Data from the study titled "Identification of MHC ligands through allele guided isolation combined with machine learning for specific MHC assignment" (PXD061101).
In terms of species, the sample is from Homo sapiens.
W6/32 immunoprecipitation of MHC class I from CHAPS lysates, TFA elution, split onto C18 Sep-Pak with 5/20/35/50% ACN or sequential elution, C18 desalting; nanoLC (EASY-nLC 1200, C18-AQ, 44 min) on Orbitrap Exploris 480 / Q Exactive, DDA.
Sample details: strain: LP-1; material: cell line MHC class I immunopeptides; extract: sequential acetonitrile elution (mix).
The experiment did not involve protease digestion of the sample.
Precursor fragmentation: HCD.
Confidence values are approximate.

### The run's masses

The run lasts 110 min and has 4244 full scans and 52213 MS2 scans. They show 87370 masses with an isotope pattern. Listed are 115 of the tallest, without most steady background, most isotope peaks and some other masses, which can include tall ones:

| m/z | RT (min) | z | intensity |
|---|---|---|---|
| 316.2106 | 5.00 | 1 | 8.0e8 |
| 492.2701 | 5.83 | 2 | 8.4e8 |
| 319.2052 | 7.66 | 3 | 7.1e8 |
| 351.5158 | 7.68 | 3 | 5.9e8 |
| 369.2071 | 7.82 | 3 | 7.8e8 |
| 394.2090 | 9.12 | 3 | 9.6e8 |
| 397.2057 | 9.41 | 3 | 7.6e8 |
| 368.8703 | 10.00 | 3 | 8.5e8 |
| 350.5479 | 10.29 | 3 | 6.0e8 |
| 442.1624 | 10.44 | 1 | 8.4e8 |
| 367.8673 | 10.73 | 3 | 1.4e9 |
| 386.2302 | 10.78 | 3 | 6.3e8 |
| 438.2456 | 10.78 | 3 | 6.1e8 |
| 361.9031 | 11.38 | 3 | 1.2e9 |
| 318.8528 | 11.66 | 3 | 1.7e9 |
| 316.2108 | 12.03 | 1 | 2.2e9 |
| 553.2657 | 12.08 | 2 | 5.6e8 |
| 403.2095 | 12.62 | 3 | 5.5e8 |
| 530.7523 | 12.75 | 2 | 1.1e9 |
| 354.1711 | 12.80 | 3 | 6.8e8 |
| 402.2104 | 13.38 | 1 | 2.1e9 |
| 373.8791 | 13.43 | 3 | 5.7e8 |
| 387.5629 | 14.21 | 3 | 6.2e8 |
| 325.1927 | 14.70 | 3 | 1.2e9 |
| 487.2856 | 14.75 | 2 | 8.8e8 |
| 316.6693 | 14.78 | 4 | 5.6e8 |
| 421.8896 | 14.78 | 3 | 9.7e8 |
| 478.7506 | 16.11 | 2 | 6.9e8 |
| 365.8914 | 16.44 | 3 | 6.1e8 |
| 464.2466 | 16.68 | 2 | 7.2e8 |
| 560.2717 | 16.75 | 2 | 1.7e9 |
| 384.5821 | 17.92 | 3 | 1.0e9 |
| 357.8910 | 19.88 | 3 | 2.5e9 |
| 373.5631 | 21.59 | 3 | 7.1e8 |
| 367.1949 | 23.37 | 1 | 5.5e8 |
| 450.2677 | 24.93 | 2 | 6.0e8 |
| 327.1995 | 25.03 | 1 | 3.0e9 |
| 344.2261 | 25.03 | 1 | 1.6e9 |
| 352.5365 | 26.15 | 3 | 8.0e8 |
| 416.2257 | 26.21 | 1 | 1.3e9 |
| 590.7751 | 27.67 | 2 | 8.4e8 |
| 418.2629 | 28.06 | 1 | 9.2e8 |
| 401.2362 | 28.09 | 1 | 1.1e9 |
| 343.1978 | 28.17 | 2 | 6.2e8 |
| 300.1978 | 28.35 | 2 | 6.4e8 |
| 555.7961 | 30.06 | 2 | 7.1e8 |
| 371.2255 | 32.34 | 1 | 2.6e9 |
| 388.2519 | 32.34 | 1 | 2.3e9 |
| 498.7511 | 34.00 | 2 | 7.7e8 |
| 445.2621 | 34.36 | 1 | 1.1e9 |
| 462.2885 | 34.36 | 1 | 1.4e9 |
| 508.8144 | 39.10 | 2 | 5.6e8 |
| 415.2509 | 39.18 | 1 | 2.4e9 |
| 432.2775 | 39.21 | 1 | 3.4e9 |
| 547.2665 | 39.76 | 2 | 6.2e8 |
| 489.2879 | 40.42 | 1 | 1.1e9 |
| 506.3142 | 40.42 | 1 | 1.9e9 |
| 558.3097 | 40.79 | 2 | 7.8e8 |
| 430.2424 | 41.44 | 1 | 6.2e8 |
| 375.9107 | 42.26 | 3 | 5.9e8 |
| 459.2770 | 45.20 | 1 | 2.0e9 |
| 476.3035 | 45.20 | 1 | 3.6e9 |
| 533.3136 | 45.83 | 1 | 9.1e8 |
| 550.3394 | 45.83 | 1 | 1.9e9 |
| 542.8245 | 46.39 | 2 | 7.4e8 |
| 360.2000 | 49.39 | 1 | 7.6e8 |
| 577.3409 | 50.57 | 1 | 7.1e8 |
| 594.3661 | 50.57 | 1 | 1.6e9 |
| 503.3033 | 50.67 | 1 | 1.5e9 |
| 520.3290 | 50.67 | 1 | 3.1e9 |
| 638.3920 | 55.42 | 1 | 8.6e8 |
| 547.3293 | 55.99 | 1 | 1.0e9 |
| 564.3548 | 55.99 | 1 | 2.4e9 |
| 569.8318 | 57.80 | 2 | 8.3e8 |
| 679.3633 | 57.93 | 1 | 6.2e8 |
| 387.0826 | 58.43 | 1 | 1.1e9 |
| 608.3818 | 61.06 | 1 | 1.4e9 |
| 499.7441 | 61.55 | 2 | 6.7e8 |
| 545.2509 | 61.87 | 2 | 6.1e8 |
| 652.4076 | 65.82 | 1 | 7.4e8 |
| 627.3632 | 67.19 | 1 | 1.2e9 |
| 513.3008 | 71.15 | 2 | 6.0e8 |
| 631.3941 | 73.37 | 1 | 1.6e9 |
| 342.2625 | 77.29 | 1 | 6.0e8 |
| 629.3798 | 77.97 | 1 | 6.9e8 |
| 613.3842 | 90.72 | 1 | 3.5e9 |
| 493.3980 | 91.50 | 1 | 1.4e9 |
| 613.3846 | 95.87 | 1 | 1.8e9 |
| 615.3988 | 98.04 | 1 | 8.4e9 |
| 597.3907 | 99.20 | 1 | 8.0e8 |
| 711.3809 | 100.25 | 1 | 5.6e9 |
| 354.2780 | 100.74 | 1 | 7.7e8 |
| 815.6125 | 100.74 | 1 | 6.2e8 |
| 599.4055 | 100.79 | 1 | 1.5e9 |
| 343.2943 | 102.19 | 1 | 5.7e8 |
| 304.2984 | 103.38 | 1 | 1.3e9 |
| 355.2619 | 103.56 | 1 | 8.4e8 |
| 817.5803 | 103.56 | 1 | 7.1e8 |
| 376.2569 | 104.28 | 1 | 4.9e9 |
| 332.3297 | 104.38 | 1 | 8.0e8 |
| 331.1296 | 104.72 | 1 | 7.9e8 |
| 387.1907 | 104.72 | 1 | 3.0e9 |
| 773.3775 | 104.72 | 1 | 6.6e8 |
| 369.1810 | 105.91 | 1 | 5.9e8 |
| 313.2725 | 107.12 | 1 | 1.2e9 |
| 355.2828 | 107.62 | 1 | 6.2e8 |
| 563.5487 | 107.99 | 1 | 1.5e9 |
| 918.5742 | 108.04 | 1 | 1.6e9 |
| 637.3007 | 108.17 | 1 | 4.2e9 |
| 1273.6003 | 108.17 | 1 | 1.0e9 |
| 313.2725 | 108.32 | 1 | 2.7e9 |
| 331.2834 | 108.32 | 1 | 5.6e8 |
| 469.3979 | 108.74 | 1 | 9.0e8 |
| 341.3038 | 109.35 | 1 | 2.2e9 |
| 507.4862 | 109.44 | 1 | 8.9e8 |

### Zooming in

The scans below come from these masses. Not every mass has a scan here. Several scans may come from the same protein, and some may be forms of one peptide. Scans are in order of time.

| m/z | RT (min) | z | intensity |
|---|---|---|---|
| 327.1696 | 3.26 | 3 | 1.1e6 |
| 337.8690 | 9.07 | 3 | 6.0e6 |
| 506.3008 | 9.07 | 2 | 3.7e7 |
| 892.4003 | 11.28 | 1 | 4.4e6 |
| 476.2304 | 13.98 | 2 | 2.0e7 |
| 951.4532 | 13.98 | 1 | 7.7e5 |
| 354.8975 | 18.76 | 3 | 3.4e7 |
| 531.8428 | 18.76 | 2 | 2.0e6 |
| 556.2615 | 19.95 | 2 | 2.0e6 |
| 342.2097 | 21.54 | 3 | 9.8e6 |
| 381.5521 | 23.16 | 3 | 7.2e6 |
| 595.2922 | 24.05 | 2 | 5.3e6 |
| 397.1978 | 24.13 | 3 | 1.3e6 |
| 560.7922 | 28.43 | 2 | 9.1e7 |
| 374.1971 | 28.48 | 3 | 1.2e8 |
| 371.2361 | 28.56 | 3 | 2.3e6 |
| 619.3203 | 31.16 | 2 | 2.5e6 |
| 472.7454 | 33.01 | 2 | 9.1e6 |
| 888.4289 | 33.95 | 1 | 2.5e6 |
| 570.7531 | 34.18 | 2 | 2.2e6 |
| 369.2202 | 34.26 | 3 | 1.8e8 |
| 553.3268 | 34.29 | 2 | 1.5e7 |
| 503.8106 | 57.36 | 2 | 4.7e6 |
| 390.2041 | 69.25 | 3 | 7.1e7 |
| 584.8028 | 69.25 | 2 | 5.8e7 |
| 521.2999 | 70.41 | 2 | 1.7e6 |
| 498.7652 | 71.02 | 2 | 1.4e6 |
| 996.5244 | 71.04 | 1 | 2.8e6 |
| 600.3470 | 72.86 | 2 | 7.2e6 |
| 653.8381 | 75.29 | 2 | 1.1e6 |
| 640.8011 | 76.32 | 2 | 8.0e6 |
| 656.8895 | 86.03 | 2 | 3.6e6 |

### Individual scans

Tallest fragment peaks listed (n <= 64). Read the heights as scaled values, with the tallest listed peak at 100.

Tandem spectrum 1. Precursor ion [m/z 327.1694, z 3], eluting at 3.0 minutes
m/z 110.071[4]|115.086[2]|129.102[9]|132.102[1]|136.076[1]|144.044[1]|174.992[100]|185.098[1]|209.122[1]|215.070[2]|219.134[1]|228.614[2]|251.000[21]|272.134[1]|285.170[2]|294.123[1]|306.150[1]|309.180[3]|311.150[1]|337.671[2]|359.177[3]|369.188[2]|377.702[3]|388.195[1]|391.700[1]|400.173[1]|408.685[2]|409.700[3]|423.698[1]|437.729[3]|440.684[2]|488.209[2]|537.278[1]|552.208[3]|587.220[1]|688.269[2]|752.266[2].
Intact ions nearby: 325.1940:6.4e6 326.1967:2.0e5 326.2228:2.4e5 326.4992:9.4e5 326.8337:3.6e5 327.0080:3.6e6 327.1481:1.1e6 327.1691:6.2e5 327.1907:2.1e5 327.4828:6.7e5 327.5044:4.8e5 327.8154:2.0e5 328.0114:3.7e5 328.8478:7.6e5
Proposed sequence: SPRDPAHTV
Confidence in the match: more likely than not, 65%
Ion assignments: 110.07 is imm. H | 219.13 is y2 | 228.61 is b4 2+ | 311.15 is y6-H2O 2+ | 437.73 is y8-H2O 2+

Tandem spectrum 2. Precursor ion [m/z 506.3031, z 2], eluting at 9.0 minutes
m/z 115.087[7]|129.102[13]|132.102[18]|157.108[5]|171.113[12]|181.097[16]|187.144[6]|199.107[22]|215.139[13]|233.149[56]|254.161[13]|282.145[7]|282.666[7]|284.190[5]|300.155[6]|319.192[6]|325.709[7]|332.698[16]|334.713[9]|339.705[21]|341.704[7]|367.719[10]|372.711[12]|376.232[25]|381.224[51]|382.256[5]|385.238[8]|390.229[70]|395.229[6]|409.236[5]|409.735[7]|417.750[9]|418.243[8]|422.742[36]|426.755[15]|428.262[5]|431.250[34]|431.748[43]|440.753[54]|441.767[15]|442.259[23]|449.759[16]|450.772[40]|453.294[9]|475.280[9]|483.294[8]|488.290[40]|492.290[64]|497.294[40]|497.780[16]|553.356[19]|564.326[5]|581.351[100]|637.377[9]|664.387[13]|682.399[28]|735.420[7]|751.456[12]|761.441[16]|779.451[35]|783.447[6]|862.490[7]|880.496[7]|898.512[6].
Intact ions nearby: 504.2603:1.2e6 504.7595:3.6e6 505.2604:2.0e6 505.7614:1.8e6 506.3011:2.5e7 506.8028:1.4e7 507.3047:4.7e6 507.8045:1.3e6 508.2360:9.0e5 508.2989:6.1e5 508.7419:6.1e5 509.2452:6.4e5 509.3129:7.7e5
Proposed sequence: RPKAQPTTL
Confidence in the match: almost certain, 99%
Ion assignments: 132.10 is y1 | 171.11 is internal PT-CO | 181.10 is internal PT-H2O | 199.11 is internal PT | 215.14 is y2-H2O | 233.15 is y2 | 254.16 is b2 | 282.15 is internal PTT-H2O | 282.67 is b5-NH3 2+ | 300.16 is internal PTT | 339.71 is b6 2+ | 381.22 is b7-H2O 2+ | 382.26 is b3 | 390.23 is b7 2+ | 431.25 is y4 | 431.75 is b8-H2O 2+ | 440.75 is b8 2+ | 453.29 is b4 | 497.29 is precursor-H2O 2+ | 553.36 is a5 | 564.33 is b5-NH3 | 581.35 is b5 | 751.46 is a7 | 761.44 is b7-H2O | 779.45 is b7 | 862.49 is b8-H2O | 880.50 is b8

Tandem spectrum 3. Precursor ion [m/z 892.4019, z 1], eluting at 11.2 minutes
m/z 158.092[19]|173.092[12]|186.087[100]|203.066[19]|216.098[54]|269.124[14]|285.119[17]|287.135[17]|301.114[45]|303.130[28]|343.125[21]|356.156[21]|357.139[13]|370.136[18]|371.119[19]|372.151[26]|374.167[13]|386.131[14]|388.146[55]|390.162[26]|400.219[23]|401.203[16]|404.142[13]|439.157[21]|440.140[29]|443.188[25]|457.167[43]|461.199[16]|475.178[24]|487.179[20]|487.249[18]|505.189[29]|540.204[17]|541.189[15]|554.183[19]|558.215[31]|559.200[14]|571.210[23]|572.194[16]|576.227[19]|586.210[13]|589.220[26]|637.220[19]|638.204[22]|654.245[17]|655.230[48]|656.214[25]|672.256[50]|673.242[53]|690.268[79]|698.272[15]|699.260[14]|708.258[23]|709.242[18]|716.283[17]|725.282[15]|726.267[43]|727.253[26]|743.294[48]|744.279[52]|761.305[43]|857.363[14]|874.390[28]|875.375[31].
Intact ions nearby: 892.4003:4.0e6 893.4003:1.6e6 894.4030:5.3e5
Proposed sequence: NADSSNTAL
Confidence in the match: almost certain, 99%
Ion assignments: 158.09 is a2 | 173.09 is internal TA | 186.09 is b2 | 203.07 is internal DS | 216.10 is internal NT | 269.12 is internal NTA-H2O | 285.12 is internal SNT-H2O | 287.14 is internal NTA | 301.11 is b3 | 303.13 is internal SNT | 370.14 is b4-H2O | 371.12 is b4-NH3 | 374.17 is internal SNTA | 388.15 is b4 | 390.16 is internal SSNT | 400.22 is y4-H2O | 401.20 is y4-NH3 | 404.14 is internal DSSN | 457.17 is b5-H2O | 475.18 is b5 | 487.25 is y5-H2O | 571.21 is b6-H2O | 572.19 is b6-NH3 | 589.22 is b6 | 672.26 is b7-H2O | 673.24 is b7-NH3 | 690.27 is b7 | 743.29 is b8-H2O | 744.28 is b8-NH3 | 761.31 is b8 | 874.39 is precursor-H2O | 875.38 is precursor-NH3

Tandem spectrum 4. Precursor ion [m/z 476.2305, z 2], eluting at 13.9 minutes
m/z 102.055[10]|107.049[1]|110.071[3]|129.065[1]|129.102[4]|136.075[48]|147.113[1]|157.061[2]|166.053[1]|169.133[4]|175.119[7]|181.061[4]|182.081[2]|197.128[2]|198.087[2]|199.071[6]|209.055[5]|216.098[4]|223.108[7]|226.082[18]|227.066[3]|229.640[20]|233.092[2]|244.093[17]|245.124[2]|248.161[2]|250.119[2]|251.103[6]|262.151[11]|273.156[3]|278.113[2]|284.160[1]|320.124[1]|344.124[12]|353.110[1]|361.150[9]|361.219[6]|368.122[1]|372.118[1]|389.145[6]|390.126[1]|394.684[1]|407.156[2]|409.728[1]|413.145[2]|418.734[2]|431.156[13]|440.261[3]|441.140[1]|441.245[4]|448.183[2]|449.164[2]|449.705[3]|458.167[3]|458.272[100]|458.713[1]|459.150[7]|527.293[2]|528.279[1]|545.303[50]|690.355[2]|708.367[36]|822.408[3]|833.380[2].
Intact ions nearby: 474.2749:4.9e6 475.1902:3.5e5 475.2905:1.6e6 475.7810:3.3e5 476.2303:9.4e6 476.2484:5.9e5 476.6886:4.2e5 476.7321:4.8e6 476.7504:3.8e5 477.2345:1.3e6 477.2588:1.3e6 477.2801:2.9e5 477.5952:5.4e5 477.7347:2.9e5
Proposed sequence: ENYSPVSR
Confidence in the match: almost certain, 99%
Ion assignments: 102.06 is a1 | 136.08 is imm. Y | 169.13 is internal PV-CO | 175.12 is y1 | 197.13 is internal PV | 216.10 is a2 | 223.11 is internal YS-CO | 226.08 is b2-H2O | 227.07 is b2-NH3 | 229.64 is y4 2+ | 233.09 is internal YS-H2O | 244.09 is b2 | 245.12 is y2-NH3 | 250.12 is internal NY-CO | 251.10 is internal YS | 262.15 is y2 | 273.16 is y5 2+ | 278.11 is internal NY | 284.16 is internal SPV | 361.22 is y3 | 389.15 is b3-H2O | 390.13 is b3-NH3 | 407.16 is b3 | 440.26 is y4-H2O | 441.25 is y4-NH3 | 458.27 is y4 | 527.29 is y5-H2O | 528.28 is y5-NH3 | 545.30 is y5 | 690.36 is y6-H2O | 708.37 is y6 | 822.41 is y7

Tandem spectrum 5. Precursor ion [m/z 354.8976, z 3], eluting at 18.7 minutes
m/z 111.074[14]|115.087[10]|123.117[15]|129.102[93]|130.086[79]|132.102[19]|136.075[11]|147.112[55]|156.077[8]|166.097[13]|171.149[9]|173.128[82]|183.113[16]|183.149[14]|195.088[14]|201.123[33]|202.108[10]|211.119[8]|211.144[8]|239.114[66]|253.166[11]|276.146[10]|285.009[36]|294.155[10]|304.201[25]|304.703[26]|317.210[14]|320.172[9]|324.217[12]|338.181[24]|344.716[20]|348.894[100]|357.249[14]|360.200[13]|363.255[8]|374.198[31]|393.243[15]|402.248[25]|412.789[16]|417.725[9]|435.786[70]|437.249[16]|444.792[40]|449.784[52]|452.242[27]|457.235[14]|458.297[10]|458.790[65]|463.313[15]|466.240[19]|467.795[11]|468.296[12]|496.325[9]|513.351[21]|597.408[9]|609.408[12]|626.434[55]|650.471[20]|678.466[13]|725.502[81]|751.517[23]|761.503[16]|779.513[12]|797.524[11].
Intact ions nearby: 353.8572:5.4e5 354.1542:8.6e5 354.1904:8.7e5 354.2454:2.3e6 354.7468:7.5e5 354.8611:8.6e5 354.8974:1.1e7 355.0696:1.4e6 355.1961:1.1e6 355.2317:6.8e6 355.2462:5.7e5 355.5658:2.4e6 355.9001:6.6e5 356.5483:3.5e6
Proposed sequence: HTVVLRPLK
Confidence in the match: almost certain, 99%
Ion assignments: 129.10 is y1-H2O | 130.09 is y1-NH3 | 147.11 is y1 | 173.13 is internal TV-CO | 183.11 is internal TV-H2O | 183.15 is internal PL-CO | 201.12 is internal TV | 211.12 is a2 | 211.14 is internal PL | 239.11 is b2 | 320.17 is b3-H2O | 338.18 is b3 | 344.72 is b6-H2O 2+ | 348.89 is precursor-H2O 3+ | 357.25 is y3 | 363.26 is y6 2+ | 393.24 is b7-H2O 2+ | 402.25 is b7 2+ | 412.79 is y7 2+ | 437.25 is b4 | 449.78 is b8-H2O 2+ | 458.79 is b8 2+ | 463.31 is y8 2+ | 496.33 is y4-NH3 | 513.35 is y4 | 609.41 is y5-NH3 | 626.43 is y5 | 725.50 is y6

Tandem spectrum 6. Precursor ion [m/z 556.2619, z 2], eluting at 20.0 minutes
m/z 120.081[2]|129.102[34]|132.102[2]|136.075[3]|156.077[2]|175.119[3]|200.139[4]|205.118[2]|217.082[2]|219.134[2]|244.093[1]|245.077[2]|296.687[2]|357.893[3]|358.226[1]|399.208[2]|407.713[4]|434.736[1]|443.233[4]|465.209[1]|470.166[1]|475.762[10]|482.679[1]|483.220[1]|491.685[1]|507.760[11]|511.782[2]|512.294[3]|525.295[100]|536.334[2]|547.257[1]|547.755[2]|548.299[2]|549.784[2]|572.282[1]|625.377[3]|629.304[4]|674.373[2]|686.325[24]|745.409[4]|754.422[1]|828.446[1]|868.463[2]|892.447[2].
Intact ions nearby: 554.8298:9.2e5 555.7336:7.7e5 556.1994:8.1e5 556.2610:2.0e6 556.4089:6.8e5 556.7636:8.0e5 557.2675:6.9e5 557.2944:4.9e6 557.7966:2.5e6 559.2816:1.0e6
Proposed sequence: (pyro)-QDAKGGSFYR
Confidence in the match: almost certain, 98%
Ion assignments: 120.08 is imm. F | 136.08 is imm. Y | 175.12 is y1 | 407.71 is y7 2+ | 443.23 is y8 2+ | 465.21 is b5-H2O | 483.22 is b5 | 547.26 is precursor-H2O 2+ | 572.28 is y4 | 629.30 is y5 | 686.33 is y6

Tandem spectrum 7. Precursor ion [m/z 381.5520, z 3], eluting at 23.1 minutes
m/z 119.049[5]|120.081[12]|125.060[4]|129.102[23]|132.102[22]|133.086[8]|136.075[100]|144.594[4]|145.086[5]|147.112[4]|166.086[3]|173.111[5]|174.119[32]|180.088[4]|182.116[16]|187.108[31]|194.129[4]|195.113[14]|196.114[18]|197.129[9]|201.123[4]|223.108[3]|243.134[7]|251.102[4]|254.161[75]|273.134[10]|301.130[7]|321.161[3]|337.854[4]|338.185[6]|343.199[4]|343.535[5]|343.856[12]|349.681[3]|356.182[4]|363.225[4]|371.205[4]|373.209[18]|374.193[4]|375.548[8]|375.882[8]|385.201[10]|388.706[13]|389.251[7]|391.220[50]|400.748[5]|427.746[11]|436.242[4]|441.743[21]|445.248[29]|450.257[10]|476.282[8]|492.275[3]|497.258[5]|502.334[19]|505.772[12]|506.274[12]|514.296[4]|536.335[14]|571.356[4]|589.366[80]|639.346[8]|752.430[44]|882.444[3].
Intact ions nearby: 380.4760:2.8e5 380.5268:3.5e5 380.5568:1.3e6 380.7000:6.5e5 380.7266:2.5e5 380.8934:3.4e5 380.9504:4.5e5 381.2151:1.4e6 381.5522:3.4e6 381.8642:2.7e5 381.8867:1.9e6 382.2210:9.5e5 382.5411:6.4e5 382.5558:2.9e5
Proposed sequence: RPHYSLRTL
Confidence in the match: almost certain, 99%
Ion assignments: 132.10 is y1 | 136.08 is imm. Y | 187.11 is b3-H2O 2+ | 196.11 is b3 2+ | 201.12 is internal SL | 223.11 is internal YS-CO | 251.10 is internal YS | 254.16 is b2 | 273.13 is internal HY-CO | 301.13 is internal HY | 321.16 is b5 2+ | 363.23 is a3 | 373.21 is b3-H2O | 374.19 is b3-NH3 | 375.55 is precursor-H2O 3+ | 375.88 is precursor-H2O 3+ isotope | 389.25 is y3 | 391.22 is b3 | 436.24 is y7-H2O 2+ | 445.25 is y7 2+ | 502.33 is y4 | 506.27 is b8 2+ | 571.36 is y5-H2O | 589.37 is y5 | 752.43 is y6

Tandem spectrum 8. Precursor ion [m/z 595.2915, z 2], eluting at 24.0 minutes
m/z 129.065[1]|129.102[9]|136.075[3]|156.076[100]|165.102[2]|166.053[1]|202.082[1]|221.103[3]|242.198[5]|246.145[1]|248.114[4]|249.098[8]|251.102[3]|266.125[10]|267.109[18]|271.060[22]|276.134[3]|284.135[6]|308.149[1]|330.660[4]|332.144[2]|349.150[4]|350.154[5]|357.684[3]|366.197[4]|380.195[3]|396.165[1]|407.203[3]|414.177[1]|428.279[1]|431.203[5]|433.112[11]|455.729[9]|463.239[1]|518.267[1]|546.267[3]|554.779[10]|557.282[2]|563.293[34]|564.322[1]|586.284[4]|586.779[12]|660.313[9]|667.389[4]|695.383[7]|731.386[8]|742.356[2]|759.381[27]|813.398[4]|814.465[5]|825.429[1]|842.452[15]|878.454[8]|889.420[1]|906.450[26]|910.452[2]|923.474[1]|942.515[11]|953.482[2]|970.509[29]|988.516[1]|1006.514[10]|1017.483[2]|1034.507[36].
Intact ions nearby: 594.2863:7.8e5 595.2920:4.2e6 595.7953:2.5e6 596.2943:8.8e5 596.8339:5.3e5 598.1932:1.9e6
Proposed sequence: RIM(ox)ENVFQH
Confidence in the match: almost certain, 99%
Ion assignments: 156.08 is y1 | 242.20 is a2 | 266.13 is y2-H2O | 267.11 is y2-NH3 | 276.13 is internal FQ | 284.14 is y2 | 330.66 is b5 2+ | 380.20 is b6 2+ | 414.18 is y3-NH3 | 431.20 is y3 | 546.27 is b4 | 563.29 is precursor-CH4SO 2+ | 586.28 is precursor-H2O 2+ | 586.78 is precursor-NH3 2+ | 660.31 is b5 | 695.38 is b6-CH4SO | 731.39 is a6 | 742.36 is b6-NH3 | 759.38 is b6 | 842.45 is b7-CH4SO | 878.45 is a7 | 889.42 is b7-NH3 | 906.45 is b7 | 970.51 is b8-CH4SO | 1006.51 is a8 | 1017.48 is b8-NH3 | 1034.51 is b8

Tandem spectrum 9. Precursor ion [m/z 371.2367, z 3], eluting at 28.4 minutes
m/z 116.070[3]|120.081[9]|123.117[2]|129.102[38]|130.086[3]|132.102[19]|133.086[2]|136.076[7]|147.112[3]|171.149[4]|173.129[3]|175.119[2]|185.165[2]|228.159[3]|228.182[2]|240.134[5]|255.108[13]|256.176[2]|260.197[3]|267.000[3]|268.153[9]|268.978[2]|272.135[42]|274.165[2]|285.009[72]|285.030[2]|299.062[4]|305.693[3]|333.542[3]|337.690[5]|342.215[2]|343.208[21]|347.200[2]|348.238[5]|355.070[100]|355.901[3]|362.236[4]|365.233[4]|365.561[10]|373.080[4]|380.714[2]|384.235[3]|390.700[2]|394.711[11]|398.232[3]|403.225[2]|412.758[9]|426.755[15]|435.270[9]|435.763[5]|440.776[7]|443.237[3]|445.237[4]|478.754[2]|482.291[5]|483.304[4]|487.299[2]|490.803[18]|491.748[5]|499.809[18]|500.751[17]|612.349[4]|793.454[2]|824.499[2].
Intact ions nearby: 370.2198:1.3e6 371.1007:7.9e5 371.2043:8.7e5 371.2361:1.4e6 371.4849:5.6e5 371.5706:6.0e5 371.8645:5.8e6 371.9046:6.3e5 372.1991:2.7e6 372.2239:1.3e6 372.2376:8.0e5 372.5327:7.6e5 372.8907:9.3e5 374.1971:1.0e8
Proposed sequence: RPRSLLEKL
Confidence in the match: highly likely, 95%
Ion assignments: 132.10 is y1 | 260.20 is y2 | 305.69 is b5 2+ | 343.21 is y6-NH3 2+ | 362.24 is b6 2+ | 365.23 is precursor-H2O 3+ | 365.56 is precursor-NH3 3+ | 426.76 is b7 2+ | 482.29 is b8-NH3 2+ | 490.80 is b8 2+

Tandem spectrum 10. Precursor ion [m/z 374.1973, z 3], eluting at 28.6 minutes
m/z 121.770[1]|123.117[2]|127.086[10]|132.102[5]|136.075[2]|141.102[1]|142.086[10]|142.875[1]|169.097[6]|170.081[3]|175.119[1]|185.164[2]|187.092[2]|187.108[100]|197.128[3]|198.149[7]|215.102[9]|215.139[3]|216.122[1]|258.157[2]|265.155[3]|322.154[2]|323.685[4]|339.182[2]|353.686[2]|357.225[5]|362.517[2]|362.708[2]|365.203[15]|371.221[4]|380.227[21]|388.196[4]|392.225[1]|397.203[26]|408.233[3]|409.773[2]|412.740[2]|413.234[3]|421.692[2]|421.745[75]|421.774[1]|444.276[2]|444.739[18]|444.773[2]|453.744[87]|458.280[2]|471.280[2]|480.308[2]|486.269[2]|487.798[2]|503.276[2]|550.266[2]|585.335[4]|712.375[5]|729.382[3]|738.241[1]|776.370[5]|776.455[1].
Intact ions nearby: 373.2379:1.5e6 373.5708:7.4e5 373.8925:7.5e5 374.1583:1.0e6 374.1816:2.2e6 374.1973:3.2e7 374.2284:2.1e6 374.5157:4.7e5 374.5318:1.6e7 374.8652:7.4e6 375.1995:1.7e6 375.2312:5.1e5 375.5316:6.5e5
Proposed sequence: DVISRIDRM(ox)
Confidence in the match: almost certain, 99%
Ion assignments: 187.11 is a2 | 215.10 is b2 | 258.16 is y2-CH4SO | 322.15 is y2 | 353.69 is y5 2+ | 357.23 is internal ISR | 365.20 is y6-CH4SO 2+ | 388.20 is y6-H2O 2+ | 397.20 is y6 2+ | 421.75 is y7-CH4SO 2+ | 444.74 is y7-H2O 2+ | 453.74 is y7 2+ | 471.28 is y8-CH4SO 2+ | 486.27 is y4-CH4SO | 503.28 is y8 2+ | 550.27 is y4 | 776.37 is y6-NH3

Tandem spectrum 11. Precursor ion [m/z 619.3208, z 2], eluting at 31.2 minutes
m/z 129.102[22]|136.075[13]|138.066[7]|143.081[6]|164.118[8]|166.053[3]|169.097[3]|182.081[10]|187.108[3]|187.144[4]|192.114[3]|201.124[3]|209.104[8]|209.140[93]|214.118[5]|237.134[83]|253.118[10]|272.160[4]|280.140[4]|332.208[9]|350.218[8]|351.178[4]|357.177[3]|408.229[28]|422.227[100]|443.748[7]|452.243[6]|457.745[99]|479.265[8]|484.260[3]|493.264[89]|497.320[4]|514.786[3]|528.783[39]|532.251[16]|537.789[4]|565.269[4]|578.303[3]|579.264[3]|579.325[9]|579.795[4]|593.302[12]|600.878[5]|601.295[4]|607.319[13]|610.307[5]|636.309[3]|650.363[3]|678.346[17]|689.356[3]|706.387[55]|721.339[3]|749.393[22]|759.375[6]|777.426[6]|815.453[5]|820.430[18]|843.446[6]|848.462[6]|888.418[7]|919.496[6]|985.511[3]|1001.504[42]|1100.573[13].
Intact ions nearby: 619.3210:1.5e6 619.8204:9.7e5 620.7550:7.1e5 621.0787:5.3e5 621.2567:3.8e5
Proposed sequence: HVIENLHAAAY
Confidence in the match: almost certain, 99%
Ion assignments: 136.08 is imm. Y | 143.08 is internal AA | 182.08 is y1 | 209.10 is internal HA | 209.14 is a2 | 214.12 is internal AAA | 237.13 is b2 | 253.12 is y2 | 280.14 is internal HAA | 332.21 is b3-H2O | 350.22 is b3 | 351.18 is internal HAAA | 357.18 is internal IEN | 422.23 is b7 2+ | 457.75 is b8 2+ | 479.27 is b4 | 484.26 is b9-H2O 2+ | 493.26 is b9 2+ | 528.78 is b10 2+ | 532.25 is y5 | 593.30 is b5 | 689.36 is b6-NH3 | 706.39 is b6 | 759.38 is y7 | 815.45 is a7 | 843.45 is b7 | 888.42 is y8 | 1001.50 is y9 | 1100.57 is y10

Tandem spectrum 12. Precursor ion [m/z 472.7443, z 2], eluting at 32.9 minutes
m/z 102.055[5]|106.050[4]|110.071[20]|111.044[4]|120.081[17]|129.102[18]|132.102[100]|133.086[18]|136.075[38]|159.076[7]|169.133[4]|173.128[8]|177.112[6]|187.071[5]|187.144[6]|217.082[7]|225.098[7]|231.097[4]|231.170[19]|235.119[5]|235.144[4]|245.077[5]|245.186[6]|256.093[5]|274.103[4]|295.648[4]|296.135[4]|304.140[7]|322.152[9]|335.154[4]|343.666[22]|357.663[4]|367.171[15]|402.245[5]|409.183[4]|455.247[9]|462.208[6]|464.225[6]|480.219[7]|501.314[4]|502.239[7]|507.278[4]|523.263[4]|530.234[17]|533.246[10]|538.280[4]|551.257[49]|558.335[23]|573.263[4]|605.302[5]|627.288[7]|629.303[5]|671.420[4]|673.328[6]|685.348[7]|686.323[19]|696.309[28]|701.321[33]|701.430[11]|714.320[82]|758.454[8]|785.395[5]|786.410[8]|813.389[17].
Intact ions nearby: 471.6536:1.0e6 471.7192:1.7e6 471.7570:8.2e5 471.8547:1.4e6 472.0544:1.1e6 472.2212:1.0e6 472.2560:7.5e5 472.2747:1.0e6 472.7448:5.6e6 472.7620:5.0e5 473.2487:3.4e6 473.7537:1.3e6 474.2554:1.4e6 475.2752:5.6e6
Proposed sequence: SPHSAAYVL
Confidence in the match: almost certain, 99%
Ion assignments: 110.07 is imm. H | 132.10 is y1 | 136.08 is imm. Y | 159.08 is internal SA | 225.10 is internal HS | 231.17 is y2 | 235.12 is internal PH | 296.14 is internal HSA | 304.14 is b3-H2O | 322.15 is b3 | 357.66 is b7 2+ | 367.17 is internal HSAA | 409.18 is b4 | 462.21 is b5-H2O | 464.23 is internal PHSAA | 480.22 is b5 | 523.26 is a6 | 533.25 is b6-H2O | 551.26 is b6 | 627.29 is internal PHSAAY | 686.32 is a7 | 696.31 is b7-H2O | 714.32 is b7 | 785.40 is a8 | 813.39 is b8

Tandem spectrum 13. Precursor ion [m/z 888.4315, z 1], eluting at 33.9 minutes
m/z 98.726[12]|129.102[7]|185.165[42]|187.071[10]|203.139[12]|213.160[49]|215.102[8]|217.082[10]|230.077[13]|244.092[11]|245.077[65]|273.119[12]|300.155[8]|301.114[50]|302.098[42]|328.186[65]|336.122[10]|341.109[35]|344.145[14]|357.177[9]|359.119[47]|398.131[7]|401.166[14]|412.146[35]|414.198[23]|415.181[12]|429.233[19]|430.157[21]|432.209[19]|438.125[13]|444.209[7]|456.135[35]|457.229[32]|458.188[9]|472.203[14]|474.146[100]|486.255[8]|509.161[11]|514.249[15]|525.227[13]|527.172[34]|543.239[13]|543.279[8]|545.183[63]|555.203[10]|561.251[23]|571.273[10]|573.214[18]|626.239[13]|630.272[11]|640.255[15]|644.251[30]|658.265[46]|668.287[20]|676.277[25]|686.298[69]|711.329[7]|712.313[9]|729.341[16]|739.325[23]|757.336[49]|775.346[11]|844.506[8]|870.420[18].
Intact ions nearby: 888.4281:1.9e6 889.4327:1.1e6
Proposed sequence: IVDEGGDAL
Confidence in the match: almost certain, 99%
Ion assignments: 185.17 is a2 | 203.14 is y2 | 213.16 is b2 | 230.08 is internal GGD | 244.09 is internal EGG | 300.16 is y3-H2O | 301.11 is internal GGDA | 302.10 is internal DEG | 328.19 is b3 | 344.15 is internal VDE | 357.18 is y4-H2O | 359.12 is internal DEGG | 401.17 is internal VDEG | 414.20 is y5-H2O | 429.23 is a4 | 432.21 is y5 | 457.23 is b4 | 486.26 is a5 | 514.25 is b5 | 543.24 is y6-H2O | 543.28 is a6 | 561.25 is y6 | 571.27 is b6 | 658.27 is y7-H2O | 668.29 is b7-H2O | 676.28 is y7 | 686.30 is b7 | 729.34 is a8 | 739.33 is b8-H2O | 757.34 is b8 | 775.35 is y8 | 870.42 is precursor-H2O

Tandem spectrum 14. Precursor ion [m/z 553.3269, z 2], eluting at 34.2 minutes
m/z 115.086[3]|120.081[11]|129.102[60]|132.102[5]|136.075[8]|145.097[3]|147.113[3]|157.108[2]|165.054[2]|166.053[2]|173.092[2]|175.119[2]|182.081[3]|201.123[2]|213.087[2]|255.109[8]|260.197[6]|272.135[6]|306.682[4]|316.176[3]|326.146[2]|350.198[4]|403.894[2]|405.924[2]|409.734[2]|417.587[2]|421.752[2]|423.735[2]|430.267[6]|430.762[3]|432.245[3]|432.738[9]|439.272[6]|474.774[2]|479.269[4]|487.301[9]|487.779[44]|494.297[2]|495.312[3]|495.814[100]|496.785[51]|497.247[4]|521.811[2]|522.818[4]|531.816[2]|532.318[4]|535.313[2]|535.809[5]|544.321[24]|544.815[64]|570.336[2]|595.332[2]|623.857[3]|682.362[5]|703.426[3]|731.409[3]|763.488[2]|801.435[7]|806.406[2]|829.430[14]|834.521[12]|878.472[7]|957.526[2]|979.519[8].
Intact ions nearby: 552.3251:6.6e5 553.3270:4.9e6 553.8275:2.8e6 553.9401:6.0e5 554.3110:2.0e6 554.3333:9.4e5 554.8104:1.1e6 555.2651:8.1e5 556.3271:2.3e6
Proposed sequence: DRALRSFKL
Confidence in the match: almost certain, 99%
Ion assignments: 120.08 is imm. F | 132.10 is y1 | 255.11 is b2-NH3 | 260.20 is y2 | 272.14 is b2 | 306.68 is b5 2+ | 326.15 is b3-NH3 | 350.20 is b6 2+ | 423.74 is b7 2+ | 479.27 is b8-NH3 2+ | 487.30 is y8-NH3 2+ | 487.78 is b8 2+ | 494.30 is y4 | 495.81 is y8 2+ | 544.32 is precursor-H2O 2+ | 544.82 is precursor-NH3 2+ | 595.33 is b5-NH3 | 682.36 is b6-NH3 | 763.49 is y6 | 829.43 is b7-NH3 | 834.52 is y7 | 957.53 is b8-NH3

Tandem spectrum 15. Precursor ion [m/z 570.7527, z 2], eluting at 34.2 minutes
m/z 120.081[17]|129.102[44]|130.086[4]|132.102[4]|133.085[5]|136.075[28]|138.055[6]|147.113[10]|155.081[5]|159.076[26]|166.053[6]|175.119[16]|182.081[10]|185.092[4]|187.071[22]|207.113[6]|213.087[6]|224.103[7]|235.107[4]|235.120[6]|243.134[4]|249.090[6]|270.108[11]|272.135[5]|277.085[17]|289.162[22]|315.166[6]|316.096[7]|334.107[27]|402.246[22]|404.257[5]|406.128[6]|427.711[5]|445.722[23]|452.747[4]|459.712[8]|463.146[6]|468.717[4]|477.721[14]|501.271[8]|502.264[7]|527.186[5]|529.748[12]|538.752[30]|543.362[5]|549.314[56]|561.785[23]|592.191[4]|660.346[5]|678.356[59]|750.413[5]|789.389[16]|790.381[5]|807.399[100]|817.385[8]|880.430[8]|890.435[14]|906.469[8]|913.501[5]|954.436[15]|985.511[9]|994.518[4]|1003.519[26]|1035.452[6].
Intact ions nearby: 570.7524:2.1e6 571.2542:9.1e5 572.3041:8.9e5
Proposed sequence: DAM(ox)EEFLNR
Confidence in the match: almost certain, 99%
Ion assignments: 120.08 is imm. F | 159.08 is a2 | 175.12 is y1 | 187.07 is b2 | 249.09 is internal M(ox)E-CO | 270.11 is b3-CH4SO | 272.14 is y2-NH3 | 277.09 is internal M(ox)E | 289.16 is y2 | 316.10 is b3-H2O | 334.11 is b3 | 402.25 is y3 | 406.13 is internal M(ox)EE | 445.72 is y7-CH4SO 2+ | 463.15 is b4 | 468.72 is y7-H2O 2+ | 477.72 is y7 2+ | 538.75 is precursor-CH4SO 2+ | 549.31 is y4 | 592.19 is b5 | 660.35 is y5-H2O | 678.36 is y5 | 789.39 is y6-H2O | 807.40 is y6 | 890.44 is y7-CH4SO | 954.44 is y7

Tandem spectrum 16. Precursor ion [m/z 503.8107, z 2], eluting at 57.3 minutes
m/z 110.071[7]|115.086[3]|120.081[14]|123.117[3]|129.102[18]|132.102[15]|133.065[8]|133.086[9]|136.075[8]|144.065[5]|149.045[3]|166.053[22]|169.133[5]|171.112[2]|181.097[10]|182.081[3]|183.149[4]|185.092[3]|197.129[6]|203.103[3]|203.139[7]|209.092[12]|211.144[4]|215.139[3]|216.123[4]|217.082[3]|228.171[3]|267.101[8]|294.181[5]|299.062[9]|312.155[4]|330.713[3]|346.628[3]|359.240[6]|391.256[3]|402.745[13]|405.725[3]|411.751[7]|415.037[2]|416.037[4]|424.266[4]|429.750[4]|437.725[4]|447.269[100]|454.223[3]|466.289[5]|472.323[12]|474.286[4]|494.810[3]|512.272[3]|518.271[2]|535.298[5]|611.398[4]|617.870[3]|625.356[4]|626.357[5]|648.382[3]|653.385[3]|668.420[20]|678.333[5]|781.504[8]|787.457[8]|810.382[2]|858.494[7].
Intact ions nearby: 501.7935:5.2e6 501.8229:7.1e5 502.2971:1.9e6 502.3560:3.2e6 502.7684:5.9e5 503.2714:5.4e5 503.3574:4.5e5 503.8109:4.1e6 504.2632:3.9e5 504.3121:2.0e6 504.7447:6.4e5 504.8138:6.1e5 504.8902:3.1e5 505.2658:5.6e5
Proposed sequence: (pyro)-QPLGRIRAL
Confidence in the match: almost certain, 99%
Ion assignments: 132.10 is y1 | 181.10 is a2 | 203.14 is y2 | 209.09 is b2 | 294.18 is a3 | 359.24 is y3 | 391.26 is y7-NH3 2+ | 402.75 is b7 2+ | 424.27 is internal PLGR | 429.75 is b8-NH3 2+ | 472.32 is y4 | 494.81 is precursor-H2O 2+ | 518.27 is b5-NH3 | 535.30 is b5 | 611.40 is y5-NH3 | 648.38 is b6 | 668.42 is y6-NH3 | 781.50 is y7-NH3 | 787.46 is b7-NH3 | 858.49 is b8-NH3

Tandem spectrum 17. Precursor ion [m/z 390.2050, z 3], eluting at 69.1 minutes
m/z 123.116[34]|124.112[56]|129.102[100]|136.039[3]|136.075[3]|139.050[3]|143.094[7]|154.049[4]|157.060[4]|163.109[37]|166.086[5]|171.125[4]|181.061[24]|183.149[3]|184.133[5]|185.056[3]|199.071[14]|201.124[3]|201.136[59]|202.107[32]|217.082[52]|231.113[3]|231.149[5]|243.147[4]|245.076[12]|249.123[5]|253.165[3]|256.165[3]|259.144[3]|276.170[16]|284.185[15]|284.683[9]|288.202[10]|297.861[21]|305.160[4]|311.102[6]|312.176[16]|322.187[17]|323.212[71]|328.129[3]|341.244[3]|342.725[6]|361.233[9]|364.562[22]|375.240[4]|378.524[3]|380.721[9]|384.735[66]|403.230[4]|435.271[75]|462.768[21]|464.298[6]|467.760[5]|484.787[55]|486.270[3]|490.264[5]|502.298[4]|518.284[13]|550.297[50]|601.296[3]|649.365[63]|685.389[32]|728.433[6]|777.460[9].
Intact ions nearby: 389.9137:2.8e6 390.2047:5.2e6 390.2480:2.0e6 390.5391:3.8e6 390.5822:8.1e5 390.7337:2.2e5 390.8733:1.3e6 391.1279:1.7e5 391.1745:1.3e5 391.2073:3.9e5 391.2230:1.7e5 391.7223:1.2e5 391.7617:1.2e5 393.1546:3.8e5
Proposed sequence: DEFKVDIRF
Confidence in the match: almost certain, 99%
Ion assignments: 166.09 is y1 | 217.08 is a2 | 245.08 is b2 | 305.16 is y2-NH3 | 322.19 is y2 | 375.24 is internal FKV | 380.72 is y6-NH3 2+ | 435.27 is y3 | 462.77 is y7 2+ | 490.26 is internal FKVD | 518.28 is y8-H2O 2+ | 550.30 is y4 | 601.30 is b5-H2O | 649.37 is y5 | 777.46 is y6

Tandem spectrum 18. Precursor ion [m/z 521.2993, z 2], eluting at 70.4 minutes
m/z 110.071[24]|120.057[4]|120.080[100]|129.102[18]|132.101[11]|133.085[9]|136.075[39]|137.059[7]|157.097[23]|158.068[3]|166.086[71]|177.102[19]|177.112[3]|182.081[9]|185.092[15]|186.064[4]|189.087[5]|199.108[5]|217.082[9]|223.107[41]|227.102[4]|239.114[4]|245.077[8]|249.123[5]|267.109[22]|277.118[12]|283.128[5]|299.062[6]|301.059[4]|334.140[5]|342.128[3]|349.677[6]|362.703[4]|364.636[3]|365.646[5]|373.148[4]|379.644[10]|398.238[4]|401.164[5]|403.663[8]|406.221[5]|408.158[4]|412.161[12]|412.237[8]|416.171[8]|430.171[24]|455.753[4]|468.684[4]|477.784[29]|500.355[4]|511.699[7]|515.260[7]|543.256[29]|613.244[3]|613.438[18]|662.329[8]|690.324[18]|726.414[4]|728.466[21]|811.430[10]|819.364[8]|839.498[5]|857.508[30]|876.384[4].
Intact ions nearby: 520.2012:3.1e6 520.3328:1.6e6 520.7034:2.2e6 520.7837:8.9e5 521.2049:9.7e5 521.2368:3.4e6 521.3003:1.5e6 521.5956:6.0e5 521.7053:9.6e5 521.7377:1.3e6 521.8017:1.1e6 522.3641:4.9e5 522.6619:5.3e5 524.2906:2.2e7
Proposed sequence: SPEDLRLVL
Confidence in the match: almost certain, 99%
Ion assignments: 132.10 is y1 | 157.10 is a2 | 185.09 is b2 | 342.13 is internal PED | 349.68 is b6 2+ | 406.22 is b7 2+ | 455.75 is b8 2+ | 477.78 is y8 2+ | 500.36 is y4 | 613.44 is y5 | 728.47 is y6 | 811.43 is b7 | 839.50 is y7-H2O | 857.51 is y7

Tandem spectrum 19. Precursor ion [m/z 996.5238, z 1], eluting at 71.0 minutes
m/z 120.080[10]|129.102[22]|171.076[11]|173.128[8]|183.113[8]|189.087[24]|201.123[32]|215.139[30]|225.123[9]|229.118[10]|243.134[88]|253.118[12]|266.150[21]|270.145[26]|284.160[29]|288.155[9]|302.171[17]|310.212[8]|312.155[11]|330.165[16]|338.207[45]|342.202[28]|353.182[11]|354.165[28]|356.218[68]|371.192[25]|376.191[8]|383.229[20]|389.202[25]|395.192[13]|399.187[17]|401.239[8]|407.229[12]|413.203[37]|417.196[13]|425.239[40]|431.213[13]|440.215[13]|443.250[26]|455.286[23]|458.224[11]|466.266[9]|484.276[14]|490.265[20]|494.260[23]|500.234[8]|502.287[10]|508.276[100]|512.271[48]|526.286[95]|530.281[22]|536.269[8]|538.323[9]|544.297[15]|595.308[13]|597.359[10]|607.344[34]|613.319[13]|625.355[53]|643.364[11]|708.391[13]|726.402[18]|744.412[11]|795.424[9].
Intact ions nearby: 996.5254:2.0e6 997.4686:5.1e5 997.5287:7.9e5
Proposed sequence: EIISTVTSF
Confidence in the match: almost certain, 99%
Ion assignments: 120.08 is imm. F | 215.14 is a2 | 243.13 is b2 | 253.12 is y2 | 270.15 is internal STV-H2O | 284.16 is internal IST-H2O | 288.16 is internal STV | 302.17 is internal IST | 354.17 is y3 | 356.22 is b3 | 389.20 is internal STVT | 401.24 is internal ISTV | 425.24 is b4-H2O | 443.25 is b4 | 526.29 is b5-H2O | 536.27 is y5-H2O | 544.30 is b5 | 625.36 is b6-H2O | 643.36 is b6 | 726.40 is b7-H2O | 744.41 is b7

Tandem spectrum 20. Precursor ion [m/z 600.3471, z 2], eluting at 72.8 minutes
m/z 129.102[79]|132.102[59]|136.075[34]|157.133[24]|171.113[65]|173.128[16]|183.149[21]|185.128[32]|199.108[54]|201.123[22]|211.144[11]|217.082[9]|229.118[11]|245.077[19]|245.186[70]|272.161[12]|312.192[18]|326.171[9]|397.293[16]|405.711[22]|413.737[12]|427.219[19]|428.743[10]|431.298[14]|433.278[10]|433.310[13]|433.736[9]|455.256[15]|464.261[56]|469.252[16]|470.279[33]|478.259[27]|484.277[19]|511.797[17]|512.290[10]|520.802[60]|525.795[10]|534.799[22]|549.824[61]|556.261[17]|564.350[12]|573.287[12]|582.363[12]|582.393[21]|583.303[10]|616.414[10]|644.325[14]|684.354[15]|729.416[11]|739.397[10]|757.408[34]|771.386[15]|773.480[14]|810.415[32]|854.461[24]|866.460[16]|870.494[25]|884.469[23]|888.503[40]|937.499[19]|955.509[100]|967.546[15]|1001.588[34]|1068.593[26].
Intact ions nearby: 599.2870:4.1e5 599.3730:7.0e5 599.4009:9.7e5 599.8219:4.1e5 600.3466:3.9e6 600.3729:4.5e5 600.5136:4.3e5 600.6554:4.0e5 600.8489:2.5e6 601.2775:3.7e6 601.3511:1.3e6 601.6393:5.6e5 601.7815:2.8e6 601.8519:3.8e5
Proposed sequence: TPLDEKSLALL
Confidence in the match: almost certain, 99%
Ion assignments: 132.10 is y1 | 157.13 is internal LA-CO | 171.11 is a2 | 173.13 is internal SL-CO | 183.15 is internal PL-CO | 185.13 is internal LA | 199.11 is b2 | 201.12 is internal SL | 211.14 is internal PL | 217.08 is internal DE-CO | 229.12 is internal LD | 245.08 is internal DE | 245.19 is y2 | 272.16 is internal SLA | 312.19 is b3 | 326.17 is internal PLD | 427.22 is b4 | 433.74 is b8-H2O 2+ | 469.25 is b9-H2O 2+ | 478.26 is b9 2+ | 525.80 is b10-H2O 2+ | 534.80 is b10 2+ | 549.82 is y10 2+ | 556.26 is b5 | 684.35 is b6 | 771.39 is b7 | 773.48 is y7 | 866.46 is b8-H2O | 870.49 is y8-H2O | 884.47 is b8 | 888.50 is y8 | 937.50 is b9-H2O | 955.51 is b9 | 1001.59 is y9 | 1068.59 is b10

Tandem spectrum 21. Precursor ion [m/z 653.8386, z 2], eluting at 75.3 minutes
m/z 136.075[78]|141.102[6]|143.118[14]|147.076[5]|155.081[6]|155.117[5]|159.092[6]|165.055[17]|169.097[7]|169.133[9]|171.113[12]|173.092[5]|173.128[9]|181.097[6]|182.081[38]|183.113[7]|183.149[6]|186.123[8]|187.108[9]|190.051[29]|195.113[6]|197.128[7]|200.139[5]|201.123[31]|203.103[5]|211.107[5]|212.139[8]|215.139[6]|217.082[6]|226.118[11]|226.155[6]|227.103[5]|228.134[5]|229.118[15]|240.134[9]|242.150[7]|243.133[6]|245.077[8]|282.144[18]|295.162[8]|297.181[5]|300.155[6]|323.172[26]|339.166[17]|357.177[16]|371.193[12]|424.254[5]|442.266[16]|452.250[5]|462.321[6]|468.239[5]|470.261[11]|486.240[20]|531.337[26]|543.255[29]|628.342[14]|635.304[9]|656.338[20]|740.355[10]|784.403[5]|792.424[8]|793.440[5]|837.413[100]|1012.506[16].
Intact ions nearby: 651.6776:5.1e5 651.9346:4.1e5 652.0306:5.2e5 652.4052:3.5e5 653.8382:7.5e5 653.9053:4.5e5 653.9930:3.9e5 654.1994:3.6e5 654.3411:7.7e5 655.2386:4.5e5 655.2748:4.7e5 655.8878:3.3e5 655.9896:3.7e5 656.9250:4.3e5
Proposed sequence: EVAGLPPQYGLY
Confidence in the match: almost certain, 99%
Ion assignments: 136.08 is imm. Y | 143.12 is internal VA-CO | 171.11 is internal VA | 182.08 is y1 | 195.11 is internal PP | 201.12 is a2 | 211.11 is b2-H2O | 226.12 is internal PQ | 228.13 is internal VAG | 229.12 is b2 | 242.15 is internal AGL | 282.14 is b3-H2O | 295.16 is y2 | 300.16 is b3 | 323.17 is internal PPQ | 339.17 is b4-H2O | 357.18 is b4 | 442.27 is a5 | 452.25 is b5-H2O | 470.26 is b5 | 543.26 is internal PPQYG | 656.34 is internal PPQYGL | 740.36 is y6 | 792.42 is b8 | 837.41 is y7 | 1012.51 is b10

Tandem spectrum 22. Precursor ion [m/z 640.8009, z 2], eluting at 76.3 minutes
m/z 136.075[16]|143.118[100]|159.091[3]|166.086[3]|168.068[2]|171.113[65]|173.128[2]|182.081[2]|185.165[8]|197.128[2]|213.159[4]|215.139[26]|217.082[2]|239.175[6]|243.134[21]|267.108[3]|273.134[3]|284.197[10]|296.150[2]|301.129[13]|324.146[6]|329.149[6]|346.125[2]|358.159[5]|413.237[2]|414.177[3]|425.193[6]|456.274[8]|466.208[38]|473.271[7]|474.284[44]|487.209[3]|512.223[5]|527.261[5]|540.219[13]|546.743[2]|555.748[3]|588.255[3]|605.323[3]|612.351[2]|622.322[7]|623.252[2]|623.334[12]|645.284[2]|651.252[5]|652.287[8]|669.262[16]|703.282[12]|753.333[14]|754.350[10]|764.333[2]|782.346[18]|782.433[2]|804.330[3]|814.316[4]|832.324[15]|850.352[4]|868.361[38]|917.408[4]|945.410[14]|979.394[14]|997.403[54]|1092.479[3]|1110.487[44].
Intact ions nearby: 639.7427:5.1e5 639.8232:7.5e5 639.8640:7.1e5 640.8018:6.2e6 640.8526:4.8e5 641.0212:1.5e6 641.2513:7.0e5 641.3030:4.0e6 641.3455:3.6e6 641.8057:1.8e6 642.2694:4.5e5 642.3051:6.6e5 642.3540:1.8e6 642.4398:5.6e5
Proposed sequence: AVIEDTWHYF
Confidence in the match: almost certain, 99%
Ion assignments: 136.08 is imm. Y | 143.12 is a2 | 159.09 is imm. W | 166.09 is y1 | 171.11 is b2 | 185.17 is internal VI-CO | 213.16 is internal VI | 215.14 is internal IE-CO | 217.08 is internal DT | 243.13 is internal IE | 273.13 is internal HY-CO | 284.20 is b3 | 296.15 is internal WH-CO | 301.13 is internal HY | 324.15 is internal WH | 329.15 is y2 | 346.13 is internal EDT | 358.16 is internal IED | 413.24 is b4 | 425.19 is internal TWH | 466.21 is y3 | 487.21 is internal WHY | 540.22 is internal DTWH | 546.74 is y8-H2O 2+ | 555.75 is y8 2+ | 588.26 is internal TWHY | 652.29 is y4 | 753.33 is y5 | 850.35 is y6-H2O | 868.36 is y6 | 979.39 is y7-H2O | 997.40 is y7 | 1092.48 is y8-H2O | 1110.49 is y8

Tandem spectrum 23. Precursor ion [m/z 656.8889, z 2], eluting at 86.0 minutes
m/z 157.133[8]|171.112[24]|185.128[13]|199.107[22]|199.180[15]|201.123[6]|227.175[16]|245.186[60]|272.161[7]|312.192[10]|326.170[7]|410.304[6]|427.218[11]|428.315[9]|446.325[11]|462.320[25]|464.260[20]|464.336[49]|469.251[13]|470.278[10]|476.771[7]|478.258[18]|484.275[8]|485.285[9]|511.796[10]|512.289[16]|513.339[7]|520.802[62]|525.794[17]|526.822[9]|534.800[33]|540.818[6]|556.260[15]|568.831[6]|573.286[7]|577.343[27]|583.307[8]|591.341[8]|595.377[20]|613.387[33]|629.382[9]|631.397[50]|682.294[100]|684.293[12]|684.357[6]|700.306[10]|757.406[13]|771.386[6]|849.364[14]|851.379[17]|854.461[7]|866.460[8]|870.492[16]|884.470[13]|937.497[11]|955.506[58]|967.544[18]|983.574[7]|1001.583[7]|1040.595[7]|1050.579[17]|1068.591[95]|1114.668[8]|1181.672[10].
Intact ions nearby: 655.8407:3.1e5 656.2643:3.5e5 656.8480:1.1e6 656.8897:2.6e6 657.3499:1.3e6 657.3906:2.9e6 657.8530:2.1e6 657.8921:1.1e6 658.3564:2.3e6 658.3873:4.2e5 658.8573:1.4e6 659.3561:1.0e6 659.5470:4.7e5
Against scan 20, the neutral mass is about 113.08 Da heavier. The peaks in common include that scan's b6, b7, b8, b9, b9 2+, b10, b10 2+ and y2. Moved by the same mass: scan 20's y8 to 1001.58 (y9 here), y9 to 1114.67 (y10 here).
Proposed sequence: TPLDEKSLALLL
Confidence in the match: almost certain, 99%
Ion assignments: 157.13 is internal LA-CO | 171.11 is a2 | 185.13 is internal LA | 199.11 is b2 | 201.12 is internal SL | 227.18 is y2-H2O | 245.19 is y2 | 272.16 is internal SLA | 312.19 is b3 | 326.17 is internal PLD | 427.22 is b4 | 469.25 is b9-H2O 2+ | 478.26 is b9 2+ | 525.79 is b10-H2O 2+ | 534.80 is b10 2+ | 556.26 is b5 | 583.31 is internal PLDEK | 591.34 is b11 2+ | 684.36 is b6 | 771.39 is b7 | 866.46 is b8-H2O | 884.47 is b8 | 937.50 is b9-H2O | 955.51 is b9 | 983.57 is y9-H2O | 1001.58 is y9 | 1040.60 is a10 | 1050.58 is b10-H2O | 1068.59 is b10 | 1114.67 is y10 | 1181.67 is b11

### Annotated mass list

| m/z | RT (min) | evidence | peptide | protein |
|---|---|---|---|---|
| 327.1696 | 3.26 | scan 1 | SPRDPAHTV (uncertain) | PUM3, if the peptide is right |
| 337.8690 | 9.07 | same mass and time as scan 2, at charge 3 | RPKAQPTTL | MED27 |
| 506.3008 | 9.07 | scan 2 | RPKAQPTTL | MED27 |
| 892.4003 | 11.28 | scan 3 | NADSSNTAL | OGT |
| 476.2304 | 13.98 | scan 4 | ENYSPVSR | UQCRC2 |
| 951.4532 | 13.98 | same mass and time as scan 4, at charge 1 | ENYSPVSR | UQCRC2 |
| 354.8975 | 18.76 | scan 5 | HTVVLRPLK | SSR2 |
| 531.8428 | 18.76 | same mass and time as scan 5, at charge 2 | HTVVLRPLK | SSR2 |
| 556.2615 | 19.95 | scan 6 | (pyro)-QDAKGGSFYR | MIB1 |
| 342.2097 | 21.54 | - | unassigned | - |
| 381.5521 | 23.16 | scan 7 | RPHYSLRTL | MDN1 |
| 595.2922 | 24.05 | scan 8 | RIM(ox)ENVFQH | TUT7 |
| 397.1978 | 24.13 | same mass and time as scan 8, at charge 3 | RIM(ox)ENVFQH | TUT7 |
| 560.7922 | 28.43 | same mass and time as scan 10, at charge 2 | DVISRIDRM(ox) | MED27 |
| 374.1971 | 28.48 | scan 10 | DVISRIDRM(ox) | MED27 |
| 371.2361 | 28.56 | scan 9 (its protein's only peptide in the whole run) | RPRSLLEKL | ALKBH1 (rests on one peptide) |
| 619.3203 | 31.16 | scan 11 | HVIENLHAAAY | UQCRC2 |
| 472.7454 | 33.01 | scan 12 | SPHSAAYVL | MIB1 |
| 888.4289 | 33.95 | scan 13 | IVDEGGDAL | PWP2 |
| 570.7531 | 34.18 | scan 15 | DAM(ox)EEFLNR | PWP2 |
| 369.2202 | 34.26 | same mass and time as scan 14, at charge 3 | DRALRSFKL | HDLBP |
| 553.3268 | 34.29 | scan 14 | DRALRSFKL | HDLBP |
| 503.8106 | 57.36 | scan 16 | (pyro)-QPLGRIRAL | RNF214 |
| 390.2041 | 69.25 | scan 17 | DEFKVDIRF | HDLBP |
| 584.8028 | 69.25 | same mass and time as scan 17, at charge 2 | DEFKVDIRF | HDLBP |
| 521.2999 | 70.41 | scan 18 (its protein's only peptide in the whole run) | SPEDLRLVL | MENT (rests on one peptide) |
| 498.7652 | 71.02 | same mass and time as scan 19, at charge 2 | EIISTVTSF | MDN1 |
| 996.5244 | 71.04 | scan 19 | EIISTVTSF | MDN1 |
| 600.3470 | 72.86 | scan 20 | TPLDEKSLALL | MORF4L1 (or a close relative) |
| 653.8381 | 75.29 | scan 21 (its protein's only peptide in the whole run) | EVAGLPPQYGLY | SLC26A11 (rests on one peptide) |
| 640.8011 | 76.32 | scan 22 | AVIEDTWHYF | MSMO1 |
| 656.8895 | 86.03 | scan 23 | TPLDEKSLALLL | MORF4L1 (or a close relative) |

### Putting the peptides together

- Scans 2 and 10: 2 peptides of Mediator of RNA polymerase II transcription subunit 27 (MED27, Q6P2C8). These scans cover residues 147-155 and 164-172 of its 311 residues.
- Scans 4 and 11: 2 peptides of Cytochrome b-c1 complex subunit 2, mitochondrial (UQCRC2, P22695). These scans cover residues 53-60 and 172-182 of its 453 residues.
- Scans 6 and 12: 2 peptides of E3 ubiquitin-protein ligase MIB1 (MIB1, Q86YT6). These scans cover residues 188-196 and 219-228 of its 1006 residues.
- Scans 7 and 19: 2 peptides of Midasin (MDN1, Q9NU22). These scans cover residues 959-967 and 1625-1633 of its 5596 residues.
- Scans 13 and 15: 2 peptides of Periodic tryptophan protein 2 homolog (PWP2, Q15269). These scans cover residues 72-80 and 652-660 of its 919 residues.
- Scans 14 and 17: 2 peptides of Vigilin (HDLBP, Q00341). These scans cover residues 1047-1055 and 1155-1163 of its 1268 residues.
- Scans 20 and 23: 2 peptides of Mortality factor 4-like protein 1 (MORF4L1, Q9UBU8). These scans cover residues 316-327 of its 362 residues. Each could also come from a close relative.